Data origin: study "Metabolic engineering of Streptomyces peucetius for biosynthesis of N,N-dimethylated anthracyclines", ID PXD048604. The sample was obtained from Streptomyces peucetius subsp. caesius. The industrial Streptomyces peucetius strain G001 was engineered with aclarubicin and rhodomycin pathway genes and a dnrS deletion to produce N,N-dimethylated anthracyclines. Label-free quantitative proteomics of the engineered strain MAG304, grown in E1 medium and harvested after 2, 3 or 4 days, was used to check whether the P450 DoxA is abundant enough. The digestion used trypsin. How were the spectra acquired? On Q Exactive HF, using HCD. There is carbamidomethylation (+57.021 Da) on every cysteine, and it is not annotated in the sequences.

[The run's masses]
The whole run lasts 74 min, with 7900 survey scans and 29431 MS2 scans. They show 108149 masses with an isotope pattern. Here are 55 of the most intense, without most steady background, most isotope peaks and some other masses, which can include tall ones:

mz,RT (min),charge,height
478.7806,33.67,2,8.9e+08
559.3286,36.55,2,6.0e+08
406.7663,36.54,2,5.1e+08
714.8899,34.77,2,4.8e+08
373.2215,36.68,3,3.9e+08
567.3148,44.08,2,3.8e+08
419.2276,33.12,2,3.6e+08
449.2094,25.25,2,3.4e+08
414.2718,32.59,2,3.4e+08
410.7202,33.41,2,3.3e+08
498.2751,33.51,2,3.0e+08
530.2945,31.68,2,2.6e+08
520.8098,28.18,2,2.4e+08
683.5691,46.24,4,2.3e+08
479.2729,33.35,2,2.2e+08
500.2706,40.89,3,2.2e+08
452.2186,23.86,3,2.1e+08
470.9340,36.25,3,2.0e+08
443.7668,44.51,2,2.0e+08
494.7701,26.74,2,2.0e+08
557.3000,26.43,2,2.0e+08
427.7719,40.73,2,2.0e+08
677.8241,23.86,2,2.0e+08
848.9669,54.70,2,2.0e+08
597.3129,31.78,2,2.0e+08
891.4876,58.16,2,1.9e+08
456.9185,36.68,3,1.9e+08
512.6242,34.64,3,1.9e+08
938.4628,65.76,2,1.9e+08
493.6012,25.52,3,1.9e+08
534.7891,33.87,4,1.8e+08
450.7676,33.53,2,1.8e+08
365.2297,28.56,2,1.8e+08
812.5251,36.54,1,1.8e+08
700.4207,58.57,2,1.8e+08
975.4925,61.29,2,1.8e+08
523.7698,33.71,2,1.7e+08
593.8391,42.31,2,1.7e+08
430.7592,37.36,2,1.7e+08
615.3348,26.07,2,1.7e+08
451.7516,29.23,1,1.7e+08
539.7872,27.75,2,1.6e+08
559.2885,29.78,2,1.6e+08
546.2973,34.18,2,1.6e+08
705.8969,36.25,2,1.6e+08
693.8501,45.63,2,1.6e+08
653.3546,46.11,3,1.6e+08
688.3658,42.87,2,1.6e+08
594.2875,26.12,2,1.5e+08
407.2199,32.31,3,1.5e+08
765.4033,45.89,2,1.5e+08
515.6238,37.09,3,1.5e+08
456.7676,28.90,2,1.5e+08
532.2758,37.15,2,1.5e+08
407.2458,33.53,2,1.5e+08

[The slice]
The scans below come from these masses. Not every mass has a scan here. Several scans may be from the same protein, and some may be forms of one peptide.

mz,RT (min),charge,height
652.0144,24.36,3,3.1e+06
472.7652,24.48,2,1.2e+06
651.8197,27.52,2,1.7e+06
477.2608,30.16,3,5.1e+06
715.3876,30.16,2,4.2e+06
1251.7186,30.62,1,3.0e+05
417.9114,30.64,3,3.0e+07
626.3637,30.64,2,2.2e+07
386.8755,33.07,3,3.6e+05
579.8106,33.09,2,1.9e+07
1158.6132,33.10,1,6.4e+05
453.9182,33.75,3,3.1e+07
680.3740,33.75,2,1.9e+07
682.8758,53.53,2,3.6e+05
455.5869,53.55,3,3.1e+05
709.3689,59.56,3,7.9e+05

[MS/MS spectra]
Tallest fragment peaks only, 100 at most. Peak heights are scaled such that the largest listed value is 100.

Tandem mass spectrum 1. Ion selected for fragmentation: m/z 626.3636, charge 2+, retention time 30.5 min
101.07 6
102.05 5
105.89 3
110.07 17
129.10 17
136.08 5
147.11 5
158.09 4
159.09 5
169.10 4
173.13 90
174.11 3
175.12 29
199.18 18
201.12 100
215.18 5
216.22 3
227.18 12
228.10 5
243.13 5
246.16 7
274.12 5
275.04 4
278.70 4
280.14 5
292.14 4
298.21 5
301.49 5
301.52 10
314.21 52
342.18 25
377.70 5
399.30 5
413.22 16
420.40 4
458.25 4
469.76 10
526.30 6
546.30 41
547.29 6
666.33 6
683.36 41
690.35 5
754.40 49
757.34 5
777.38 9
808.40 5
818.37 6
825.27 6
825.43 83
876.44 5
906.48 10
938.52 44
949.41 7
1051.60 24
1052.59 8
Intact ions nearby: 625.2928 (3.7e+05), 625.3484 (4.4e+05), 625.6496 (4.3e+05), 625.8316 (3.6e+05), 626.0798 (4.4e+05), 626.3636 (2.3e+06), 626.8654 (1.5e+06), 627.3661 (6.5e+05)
Marked peaks: 175.12 -> y1 +R, 546.30 -> y5, 683.36 -> y6 +H, 342.18 -> y6++, 754.40 -> y7 +A, 377.70 -> y7++, 825.43 -> y8 +A, 413.22 -> y8++, 938.52 -> y9 +I, 469.76 -> y9++, 1051.60 -> y10 +L, 526.30 -> y10++, 201.12 -> b2 +TV, 314.21 -> b3 +L, 158.09 -> y1-NH3, 666.33 -> y6-NH3, 808.40 -> y8-NH3, 173.13 -> a2, 199.18 -> LI-CO internal, 227.18 -> LI internal, 280.14 -> AAH internal, 298.21 -> LIA internal, 110.07 -> immonium H
Suggested sequence: TVLIAAHGNSLR 0.99
Source protein: 2,3-bisphosphoglycerate-dependent phosphoglycerate mutase (gpmA, A0ABY6I7I8)

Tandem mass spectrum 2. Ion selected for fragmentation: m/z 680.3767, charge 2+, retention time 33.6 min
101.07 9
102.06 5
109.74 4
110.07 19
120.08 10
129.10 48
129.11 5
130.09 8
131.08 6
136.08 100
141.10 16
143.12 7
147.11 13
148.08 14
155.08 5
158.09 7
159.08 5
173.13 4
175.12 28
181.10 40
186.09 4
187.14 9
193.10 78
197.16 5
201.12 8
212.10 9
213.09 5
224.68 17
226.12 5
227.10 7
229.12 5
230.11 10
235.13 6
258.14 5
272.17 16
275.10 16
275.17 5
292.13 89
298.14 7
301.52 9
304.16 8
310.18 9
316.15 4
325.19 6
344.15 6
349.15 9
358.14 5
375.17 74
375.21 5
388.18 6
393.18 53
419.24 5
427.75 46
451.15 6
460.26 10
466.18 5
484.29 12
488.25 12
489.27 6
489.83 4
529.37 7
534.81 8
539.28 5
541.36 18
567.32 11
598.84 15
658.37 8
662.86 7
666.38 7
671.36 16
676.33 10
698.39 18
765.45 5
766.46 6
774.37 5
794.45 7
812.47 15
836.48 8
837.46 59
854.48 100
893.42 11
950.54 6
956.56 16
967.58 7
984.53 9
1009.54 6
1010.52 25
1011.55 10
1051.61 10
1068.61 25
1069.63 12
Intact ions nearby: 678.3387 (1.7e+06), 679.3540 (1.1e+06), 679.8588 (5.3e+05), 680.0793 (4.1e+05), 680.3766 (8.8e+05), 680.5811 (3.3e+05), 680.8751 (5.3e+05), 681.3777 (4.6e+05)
Marked peaks: 175.12 -> y1 +R, 272.17 -> y2 +P, 541.36 -> y4 +LR, 854.48 -> y7 +PSE, 427.75 -> y7++, 967.58 -> y8 +I, 484.29 -> y8++, 1068.61 -> y9 +T, 534.81 -> y9++, 598.84 -> y10++ +Q, 292.13 -> b2 +YQ, 393.18 -> b3 +T, 158.09 -> y1-NH3, 836.48 -> y7-H2O, 837.46 -> y7-NH3, 419.24 -> y7-NH3++, 950.54 -> y8-NH3, 1051.61 -> y9-NH3, 275.10 -> b2-NH3, 375.17 -> b3-H2O, 488.25 -> b4-H2O, 671.36 -> p-H2O++, 212.10 -> QT-H2O internal, 230.11 -> QT internal, 101.07 -> immonium Q, 102.06 -> immonium E, 129.11 -> immonium R, 136.08 -> immonium Y
Suggested sequence: YQTIPSELRPR 0.99
Source protein: 2,3-bisphosphoglycerate-dependent phosphoglycerate mutase (gpmA, A0ABY6I7I8)

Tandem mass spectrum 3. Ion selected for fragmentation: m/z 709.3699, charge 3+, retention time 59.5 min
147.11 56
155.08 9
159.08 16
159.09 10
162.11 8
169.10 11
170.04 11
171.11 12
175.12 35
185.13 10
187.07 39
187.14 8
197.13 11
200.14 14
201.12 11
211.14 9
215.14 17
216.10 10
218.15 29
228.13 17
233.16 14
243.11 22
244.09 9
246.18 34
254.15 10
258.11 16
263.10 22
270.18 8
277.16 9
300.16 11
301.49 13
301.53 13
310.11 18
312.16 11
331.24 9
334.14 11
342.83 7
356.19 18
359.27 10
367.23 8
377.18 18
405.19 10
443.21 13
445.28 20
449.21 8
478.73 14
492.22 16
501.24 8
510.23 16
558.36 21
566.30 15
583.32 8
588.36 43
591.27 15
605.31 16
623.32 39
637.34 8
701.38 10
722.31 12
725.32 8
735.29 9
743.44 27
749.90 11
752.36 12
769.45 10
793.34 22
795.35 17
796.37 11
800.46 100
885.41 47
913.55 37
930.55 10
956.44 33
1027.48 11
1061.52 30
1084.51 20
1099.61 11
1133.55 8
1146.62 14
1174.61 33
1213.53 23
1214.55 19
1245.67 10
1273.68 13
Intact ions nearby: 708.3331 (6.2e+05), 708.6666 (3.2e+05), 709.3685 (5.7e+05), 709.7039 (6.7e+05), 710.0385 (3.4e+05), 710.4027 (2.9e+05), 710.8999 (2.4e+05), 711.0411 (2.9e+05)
Marked peaks: 147.11 -> y1 +K, 218.15 -> y2 +A, 331.24 -> y3 +I, 445.28 -> y4 +N, 558.36 -> y5 +L, 743.44 -> y7 +GQ, 800.46 -> y8 +G, 913.55 -> y9 +I, 1099.61 -> y11 +GE, 310.11 -> b3 +GHD, 510.23 -> b5 +VT, 623.32 -> b6 +L, 312.16 -> b6++, 885.41 -> b8 +FD, 443.21 -> b8++, 956.44 -> b9 +A, 478.73 -> b9++, 1027.48 -> b10 +A, 1084.51 -> b11 +G, 1213.53 -> b12 +E, 200.14 -> y2-H2O, 201.12 -> y2-NH3, 492.22 -> b5-H2O, 605.31 -> b6-H2O, 159.08 -> DA-CO internal, 171.11 -> IG internal, 185.13 -> IA internal, 187.07 -> DA internal, 187.14 -> TL-CO internal, 197.13 -> TL-H2O internal, 215.14 -> TL internal, 228.13 -> LN internal, 243.11 -> GGQ internal, 258.11 -> DAA internal, 263.10 -> FD internal, 300.16 -> GEI internal, 356.19 -> QLN internal
Suggested sequence: GHDVTLFDAAGEIGGQLNIAK 0.99

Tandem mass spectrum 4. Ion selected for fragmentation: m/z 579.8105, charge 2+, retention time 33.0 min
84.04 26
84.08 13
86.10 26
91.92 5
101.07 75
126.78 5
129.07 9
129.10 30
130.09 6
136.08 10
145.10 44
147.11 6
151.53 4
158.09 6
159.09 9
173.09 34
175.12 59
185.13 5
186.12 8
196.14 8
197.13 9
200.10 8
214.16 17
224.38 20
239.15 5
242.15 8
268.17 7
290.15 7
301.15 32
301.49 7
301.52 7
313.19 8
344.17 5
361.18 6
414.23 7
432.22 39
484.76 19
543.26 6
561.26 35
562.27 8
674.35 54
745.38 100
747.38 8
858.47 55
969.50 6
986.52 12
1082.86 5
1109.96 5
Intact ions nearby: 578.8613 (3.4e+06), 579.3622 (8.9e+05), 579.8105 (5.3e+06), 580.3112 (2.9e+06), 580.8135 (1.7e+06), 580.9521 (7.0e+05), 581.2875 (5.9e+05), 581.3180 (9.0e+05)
Marked peaks: 175.12 -> y1 +R, 290.15 -> y2 +D, 361.18 -> y3 +A, 432.22 -> y4 +A, 561.26 -> y5 +E, 674.35 -> y6 +L, 745.38 -> y7 +A, 858.47 -> y8 +L, 986.52 -> y9 +Q, 173.09 -> b2 +TA, 301.15 -> b3 +Q, 414.23 -> b4 +L, 158.09 -> y1-NH3, 543.26 -> y5-H2O, 969.50 -> y9-NH3, 484.76 -> y9-H2O++, 145.10 -> a2, 185.13 -> LA internal, 200.10 -> AQ internal, 214.16 -> QL-CO internal, 242.15 -> QL internal, 313.19 -> AQL internal, 84.04 -> immonium E-H2O, 86.10 -> immonium L/I, 101.07 -> immonium Q
Suggested sequence: TAQLALEAADR 0.99
Source protein: 2,3-bisphosphoglycerate-dependent phosphoglycerate mutase (gpmA, A0ABY6I7I8)

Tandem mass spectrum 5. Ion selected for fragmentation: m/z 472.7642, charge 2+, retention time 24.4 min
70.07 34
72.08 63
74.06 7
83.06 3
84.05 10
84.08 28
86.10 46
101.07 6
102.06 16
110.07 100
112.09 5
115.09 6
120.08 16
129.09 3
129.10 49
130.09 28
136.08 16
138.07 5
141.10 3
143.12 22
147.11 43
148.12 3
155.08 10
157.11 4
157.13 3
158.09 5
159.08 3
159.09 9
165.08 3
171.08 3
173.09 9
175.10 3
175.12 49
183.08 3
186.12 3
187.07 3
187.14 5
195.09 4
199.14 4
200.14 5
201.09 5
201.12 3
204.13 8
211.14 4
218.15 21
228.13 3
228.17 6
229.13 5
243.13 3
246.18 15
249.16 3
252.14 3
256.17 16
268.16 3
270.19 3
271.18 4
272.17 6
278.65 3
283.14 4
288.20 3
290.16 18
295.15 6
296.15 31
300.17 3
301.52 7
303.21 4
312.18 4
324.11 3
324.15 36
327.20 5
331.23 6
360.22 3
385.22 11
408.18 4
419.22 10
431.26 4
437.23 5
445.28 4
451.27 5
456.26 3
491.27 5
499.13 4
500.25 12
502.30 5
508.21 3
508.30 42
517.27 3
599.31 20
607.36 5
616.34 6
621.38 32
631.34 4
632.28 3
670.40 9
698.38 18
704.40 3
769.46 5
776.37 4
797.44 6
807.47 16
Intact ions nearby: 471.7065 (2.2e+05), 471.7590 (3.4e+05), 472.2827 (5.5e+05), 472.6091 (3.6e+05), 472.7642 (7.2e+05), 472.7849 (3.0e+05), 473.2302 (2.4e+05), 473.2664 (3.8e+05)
Marked peaks: 175.12 -> y1 +R, 312.18 -> y2 +H, 508.30 -> y4 +PV, 621.38 -> y5 +I, 807.47 -> y6 +W, 324.15 -> b2 +HW, 437.23 -> b3 +I, 157.11 -> y1-H2O, 158.09 -> y1-NH3, 295.15 -> y2-NH3, 491.27 -> y4-NH3, 419.22 -> b3-H2O, 296.15 -> a2, 211.14 -> IP internal, 70.07 -> immonium P, 72.08 -> immonium V, 86.10 -> immonium L/I, 110.07 -> immonium H, 112.09 -> immonium R-NH3, 159.09 -> immonium W
Suggested sequence: HWIPVHR 0.99
Source protein: 2,3-bisphosphoglycerate-dependent phosphoglycerate mutase (gpmA, A0ABY6I7I8)

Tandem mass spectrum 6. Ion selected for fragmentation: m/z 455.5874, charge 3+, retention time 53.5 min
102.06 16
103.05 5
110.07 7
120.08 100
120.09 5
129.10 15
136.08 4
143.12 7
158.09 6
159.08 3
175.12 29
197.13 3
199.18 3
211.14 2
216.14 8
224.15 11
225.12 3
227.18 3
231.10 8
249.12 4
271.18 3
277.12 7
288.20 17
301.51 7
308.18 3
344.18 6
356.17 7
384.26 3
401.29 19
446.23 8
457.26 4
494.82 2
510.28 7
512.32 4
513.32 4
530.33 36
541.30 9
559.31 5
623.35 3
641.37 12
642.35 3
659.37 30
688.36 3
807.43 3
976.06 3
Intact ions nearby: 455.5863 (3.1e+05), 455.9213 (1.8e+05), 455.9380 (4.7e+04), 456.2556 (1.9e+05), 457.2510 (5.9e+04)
Marked peaks: 175.12 -> y1 +R, 288.20 -> y2 +L, 401.29 -> y3 +L, 530.33 -> y4 +E, 659.37 -> y5 +E, 216.14 -> b2 +SK, 446.23 -> b4 +TE, 559.31 -> b5 +L, 158.09 -> y1-NH3, 271.18 -> y2-NH3, 384.26 -> y3-NH3, 512.32 -> y4-H2O, 642.35 -> y5-NH3, 541.30 -> b5-H2O, 688.36 -> b6-H2O, 199.18 -> LL-CO internal, 227.18 -> LL internal, 231.10 -> TE internal, 249.12 -> FE-CO internal, 277.12 -> FE internal, 344.18 -> TEL internal, 102.06 -> immonium E, 120.08 -> immonium F
Suggested sequence: SKTELFEELLR 0.98
Source protein: TetR/AcrR family transcriptional regulator (OGH68_09185, A0ABY6I3T0)

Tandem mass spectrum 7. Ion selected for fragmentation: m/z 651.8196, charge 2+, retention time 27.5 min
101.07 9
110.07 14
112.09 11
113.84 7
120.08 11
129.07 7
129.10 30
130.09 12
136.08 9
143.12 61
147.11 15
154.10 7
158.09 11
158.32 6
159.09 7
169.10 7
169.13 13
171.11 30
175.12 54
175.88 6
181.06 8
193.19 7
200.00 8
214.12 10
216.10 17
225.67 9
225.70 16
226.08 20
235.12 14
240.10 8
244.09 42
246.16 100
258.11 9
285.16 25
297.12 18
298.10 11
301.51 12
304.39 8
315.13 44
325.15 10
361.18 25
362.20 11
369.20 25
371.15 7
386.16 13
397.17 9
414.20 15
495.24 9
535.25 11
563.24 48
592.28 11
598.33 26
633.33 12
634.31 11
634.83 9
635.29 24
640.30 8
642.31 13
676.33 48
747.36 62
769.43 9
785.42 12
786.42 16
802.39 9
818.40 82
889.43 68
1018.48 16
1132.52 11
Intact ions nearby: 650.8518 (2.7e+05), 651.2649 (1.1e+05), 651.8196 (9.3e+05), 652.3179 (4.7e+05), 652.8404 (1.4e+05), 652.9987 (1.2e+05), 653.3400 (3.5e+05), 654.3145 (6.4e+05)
Marked peaks: 175.12 -> y1 +R, 246.16 -> y2 +A, 361.18 -> y3 +D, 563.24 -> y5 +SD, 676.33 -> y6 +I, 747.36 -> y7 +A, 818.40 -> y8 +A, 889.43 -> y9 +A, 1018.48 -> y10 +E, 1132.52 -> y11 +N, 171.11 -> b2 +AV, 285.16 -> b3 +N, 414.20 -> b4 +E, 158.09 -> y1-NH3, 397.17 -> b4-NH3, 143.12 -> a2, 214.12 -> VN internal, 216.10 -> NE-CO internal, 226.08 -> NE-H2O internal, 244.09 -> NE internal, 297.12 -> NEA-H2O internal, 315.13 -> NEA internal, 386.16 -> NEAA internal, 112.09 -> immonium R-NH3
Suggested sequence: AVNEAAAISDDAR 0.99

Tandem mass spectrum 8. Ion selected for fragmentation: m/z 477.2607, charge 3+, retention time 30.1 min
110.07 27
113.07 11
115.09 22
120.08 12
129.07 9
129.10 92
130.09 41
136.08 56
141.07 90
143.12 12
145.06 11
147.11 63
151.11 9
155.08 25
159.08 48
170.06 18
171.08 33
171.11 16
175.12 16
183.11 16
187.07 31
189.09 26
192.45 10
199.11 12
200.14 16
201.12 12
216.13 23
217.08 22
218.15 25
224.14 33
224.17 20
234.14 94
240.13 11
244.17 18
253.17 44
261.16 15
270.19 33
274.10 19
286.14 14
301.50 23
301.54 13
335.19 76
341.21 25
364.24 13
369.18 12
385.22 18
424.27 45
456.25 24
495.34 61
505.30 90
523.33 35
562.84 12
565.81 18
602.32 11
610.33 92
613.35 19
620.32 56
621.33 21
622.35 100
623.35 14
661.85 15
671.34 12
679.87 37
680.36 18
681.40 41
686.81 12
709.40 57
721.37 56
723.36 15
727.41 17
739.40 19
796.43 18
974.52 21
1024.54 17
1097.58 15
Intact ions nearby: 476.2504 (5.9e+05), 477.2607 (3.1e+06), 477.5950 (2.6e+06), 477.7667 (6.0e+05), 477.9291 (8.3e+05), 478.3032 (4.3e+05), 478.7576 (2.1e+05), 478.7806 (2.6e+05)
Marked peaks: 147.11 -> y1 +K, 234.14 -> y2 +S, 335.19 -> y3 +T, 505.30 -> y5 +GL, 620.32 -> y6 +D, 721.37 -> y7 +T, 974.52 -> y10 +PGV, 565.81 -> y11++ +R, 622.35 -> y12++ +I, 679.87 -> y13++ +D, 187.07 -> b2 +AD, 456.25 -> b4 +IR, 610.33 -> b6 +PG, 709.40 -> b7 +V, 129.10 -> y1-H2O, 130.09 -> y1-NH3, 216.13 -> y2-H2O, 602.32 -> y6-H2O, 613.35 -> y12-H2O++, 159.08 -> a2, 681.40 -> a7, 143.12 -> GL-CO internal, 155.08 -> PG internal, 171.08 -> TS-H2O internal, 171.11 -> GL internal, 183.11 -> VT-H2O internal, 189.09 -> TS internal, 201.12 -> VT internal, 217.08 -> TD internal, 270.19 -> IR internal, 274.10 -> TDG internal, 286.14 -> DGL internal, 385.22 -> DIR internal, 424.27 -> IRPG internal
Suggested sequence: ADIRPGVTDGLTSK 0.99
Source protein: MTH1187 family thiamine-binding protein (OGH68_25240, A0ABY6IBT9)

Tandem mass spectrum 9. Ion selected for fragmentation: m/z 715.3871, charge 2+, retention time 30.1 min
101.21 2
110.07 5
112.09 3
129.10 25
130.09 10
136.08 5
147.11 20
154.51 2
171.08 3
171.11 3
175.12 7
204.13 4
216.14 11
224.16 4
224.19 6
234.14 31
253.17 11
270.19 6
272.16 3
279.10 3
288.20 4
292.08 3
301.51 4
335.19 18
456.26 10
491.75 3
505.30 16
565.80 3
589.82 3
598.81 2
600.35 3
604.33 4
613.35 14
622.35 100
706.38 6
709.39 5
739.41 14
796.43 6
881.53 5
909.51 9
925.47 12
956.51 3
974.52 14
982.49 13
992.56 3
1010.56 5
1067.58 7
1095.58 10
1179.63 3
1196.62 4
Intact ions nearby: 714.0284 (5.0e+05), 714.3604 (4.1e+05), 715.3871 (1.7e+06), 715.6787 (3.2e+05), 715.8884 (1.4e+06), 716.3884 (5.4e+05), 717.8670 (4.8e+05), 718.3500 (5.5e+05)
Same neutral mass as scan 8, in a different charge state and at about the same time. The peaks in common include that scan's b7, y1, y2, y3, y5, y10, y11++ and y12++.
Marked peaks: 147.11 -> y1 +K, 234.14 -> y2 +S, 335.19 -> y3 +T, 505.30 -> y5 +GL, 974.52 -> y10, 565.80 -> y11++ +R, 622.35 -> y12++ +I, 456.26 -> b4, 709.39 -> b7 +PGV, 925.47 -> b9 +TD, 982.49 -> b10 +G, 491.75 -> b10++, 1095.58 -> b11 +L, 1196.62 -> b12 +T, 598.81 -> b12++, 129.10 -> y1-H2O, 130.09 -> y1-NH3, 216.14 -> y2-H2O, 956.51 -> y10-H2O, 613.35 -> y12-H2O++, 589.82 -> b12-H2O++, 272.16 -> a3, 1067.58 -> a11, 706.38 -> p-H2O++, 171.11 -> GL internal, 270.19 -> IR internal, 112.09 -> immonium R-NH3
Suggested sequence: ADIRPGVTDGLTSK 0.99
Source protein: MTH1187 family thiamine-binding protein (OGH68_25240, A0ABY6IBT9)

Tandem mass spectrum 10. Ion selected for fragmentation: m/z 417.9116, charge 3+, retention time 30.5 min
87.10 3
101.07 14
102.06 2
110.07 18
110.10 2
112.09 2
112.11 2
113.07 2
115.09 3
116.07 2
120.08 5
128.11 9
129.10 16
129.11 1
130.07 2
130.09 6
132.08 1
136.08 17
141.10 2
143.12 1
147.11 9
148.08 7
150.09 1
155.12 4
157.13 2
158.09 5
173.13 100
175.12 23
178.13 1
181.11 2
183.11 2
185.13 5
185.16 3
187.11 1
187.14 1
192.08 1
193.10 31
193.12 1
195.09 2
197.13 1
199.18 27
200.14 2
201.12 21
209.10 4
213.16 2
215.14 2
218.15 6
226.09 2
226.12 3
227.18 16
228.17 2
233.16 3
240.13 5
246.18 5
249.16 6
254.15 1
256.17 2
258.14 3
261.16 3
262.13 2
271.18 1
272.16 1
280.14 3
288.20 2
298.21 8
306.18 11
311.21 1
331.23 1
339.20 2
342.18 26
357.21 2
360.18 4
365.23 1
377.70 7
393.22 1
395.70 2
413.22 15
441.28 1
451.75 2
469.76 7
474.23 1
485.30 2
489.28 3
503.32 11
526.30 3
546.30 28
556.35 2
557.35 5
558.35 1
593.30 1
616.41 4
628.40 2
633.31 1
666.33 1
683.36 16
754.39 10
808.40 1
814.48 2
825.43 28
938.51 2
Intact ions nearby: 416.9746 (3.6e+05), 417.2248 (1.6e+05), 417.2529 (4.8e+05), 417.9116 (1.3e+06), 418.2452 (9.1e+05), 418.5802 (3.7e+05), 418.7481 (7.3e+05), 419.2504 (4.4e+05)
The same neutral mass as scan 1, in a different charge state and at about the same time. The peaks in common include scan 1's y6++, y7, y7++, y8, y8++, y9, y9++ and y10++.
Marked peaks: 175.12 -> y1 +R, 288.20 -> y2 +L, 489.28 -> y4 +NS, 546.30 -> y5 +G, 683.36 -> y6 +H, 342.18 -> y6++, 754.39 -> y7 +A, 377.70 -> y7++, 825.43 -> y8 +A, 413.22 -> y8++, 938.51 -> y9 +I, 469.76 -> y9++, 526.30 -> y10++ +L, 201.12 -> b2 +TV, 158.09 -> y1-NH3, 271.18 -> y2-NH3, 666.33 -> y6-NH3, 808.40 -> y8-NH3, 183.11 -> b2-H2O, 173.13 -> a2, 157.13 -> IA-CO internal, 181.11 -> AH-CO internal, 185.13 -> IA internal, 185.16 -> VL-CO internal, 195.09 -> HG internal, 199.18 -> LI-CO internal, 209.10 -> AH internal, 213.16 -> VL internal, 227.18 -> LI internal, 256.17 -> IAA internal, 280.14 -> AAH internal, 298.21 -> LIA internal, 110.07 -> immonium H, 112.09 -> immonium R-NH3, 129.11 -> immonium R
Suggested sequence: TVLIAAHGNSLR 0.99
Source protein: 2,3-bisphosphoglycerate-dependent phosphoglycerate mutase (gpmA, A0ABY6I7I8)

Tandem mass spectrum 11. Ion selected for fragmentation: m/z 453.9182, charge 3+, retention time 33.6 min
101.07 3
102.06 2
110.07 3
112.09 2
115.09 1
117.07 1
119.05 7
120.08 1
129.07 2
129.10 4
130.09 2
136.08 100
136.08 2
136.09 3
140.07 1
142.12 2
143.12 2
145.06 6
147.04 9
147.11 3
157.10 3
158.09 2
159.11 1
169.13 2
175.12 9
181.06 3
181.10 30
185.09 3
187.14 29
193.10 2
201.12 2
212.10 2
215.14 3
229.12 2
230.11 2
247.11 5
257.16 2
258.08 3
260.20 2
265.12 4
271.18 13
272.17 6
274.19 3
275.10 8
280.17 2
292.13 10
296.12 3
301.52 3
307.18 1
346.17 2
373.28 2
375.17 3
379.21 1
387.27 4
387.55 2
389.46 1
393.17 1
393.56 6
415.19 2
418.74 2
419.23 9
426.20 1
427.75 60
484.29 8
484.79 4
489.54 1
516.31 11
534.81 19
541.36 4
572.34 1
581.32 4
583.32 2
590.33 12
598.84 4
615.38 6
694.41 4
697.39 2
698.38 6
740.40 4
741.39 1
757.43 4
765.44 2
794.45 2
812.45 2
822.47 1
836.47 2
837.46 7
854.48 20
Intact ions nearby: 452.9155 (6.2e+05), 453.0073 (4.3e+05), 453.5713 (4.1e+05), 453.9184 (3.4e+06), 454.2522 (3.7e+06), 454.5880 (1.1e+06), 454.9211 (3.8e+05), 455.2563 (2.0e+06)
Same neutral mass as scan 2, in a different charge state and at about the same time. Recurring here: that scan's y1, y2, y4, y7, y7++, y8++, y9++ and y10++.
Marked peaks: 175.12 -> y1 +R, 272.17 -> y2 +P, 541.36 -> y4 +LR, 271.18 -> y4++, 757.43 -> y6 +SE, 854.48 -> y7 +P, 427.75 -> y7++, 484.29 -> y8++ +I, 534.81 -> y9++ +T, 598.84 -> y10++ +Q, 292.13 -> b2 +YQ, 393.17 -> b3 +T, 158.09 -> y1-NH3, 740.40 -> y6-NH3, 836.47 -> y7-H2O, 837.46 -> y7-NH3, 418.74 -> y7-H2O++, 419.23 -> y7-NH3++, 590.33 -> y10-NH3++, 275.10 -> b2-NH3, 375.17 -> b3-H2O, 157.10 -> PS-CO internal, 185.09 -> PS internal, 187.14 -> TI-CO internal, 212.10 -> QT-H2O internal, 215.14 -> TI internal, 230.11 -> QT internal, 583.32 -> PSELR internal, 101.07 -> immonium Q, 102.06 -> immonium E, 112.09 -> immonium R-NH3, 136.08 -> immonium Y
Suggested sequence: YQTIPSELRPR 0.99
Source protein: 2,3-bisphosphoglycerate-dependent phosphoglycerate mutase (gpmA, A0ABY6I7I8)

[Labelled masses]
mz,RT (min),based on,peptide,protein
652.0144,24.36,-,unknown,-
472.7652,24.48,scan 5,HWIPVHR,gpmA
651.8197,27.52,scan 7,AVNEAAAISDDAR,-
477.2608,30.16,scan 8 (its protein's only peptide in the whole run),ADIRPGVTDGLTSK,MTH1187 family thiamine-binding protein (A0ABY6IBT9) (rests on one peptide)
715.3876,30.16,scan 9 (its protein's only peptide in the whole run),ADIRPGVTDGLTSK,MTH1187 family thiamine-binding protein (A0ABY6IBT9) (rests on one peptide)
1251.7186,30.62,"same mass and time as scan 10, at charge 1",TVLIAAHGNSLR,gpmA
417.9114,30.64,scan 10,TVLIAAHGNSLR,gpmA
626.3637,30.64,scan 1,TVLIAAHGNSLR,gpmA
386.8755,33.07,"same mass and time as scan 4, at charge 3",TAQLALEAADR,gpmA
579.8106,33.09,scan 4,TAQLALEAADR,gpmA
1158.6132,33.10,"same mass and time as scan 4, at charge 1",TAQLALEAADR,gpmA
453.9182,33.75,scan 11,YQTIPSELRPR,gpmA
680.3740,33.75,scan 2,YQTIPSELRPR,gpmA
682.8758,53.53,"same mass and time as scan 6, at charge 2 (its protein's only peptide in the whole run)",SKTELFEELLR,TetR/AcrR family transcriptional regulator (A0ABY6I3T0) (rests on one peptide)
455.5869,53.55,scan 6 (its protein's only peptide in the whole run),SKTELFEELLR,TetR/AcrR family transcriptional regulator (A0ABY6I3T0) (rests on one peptide)
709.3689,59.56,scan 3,GHDVTLFDAAGEIGGQLNIAK,-

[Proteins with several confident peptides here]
- Scans 1, 2, 4, 5, 10 and 11: 4 peptides of 2,3-bisphosphoglycerate-dependent phosphoglycerate mutase (gpmA, A0ABY6I7I8). These scans cover residues 68-85, 142-152 and 180-191 of its 253 residues.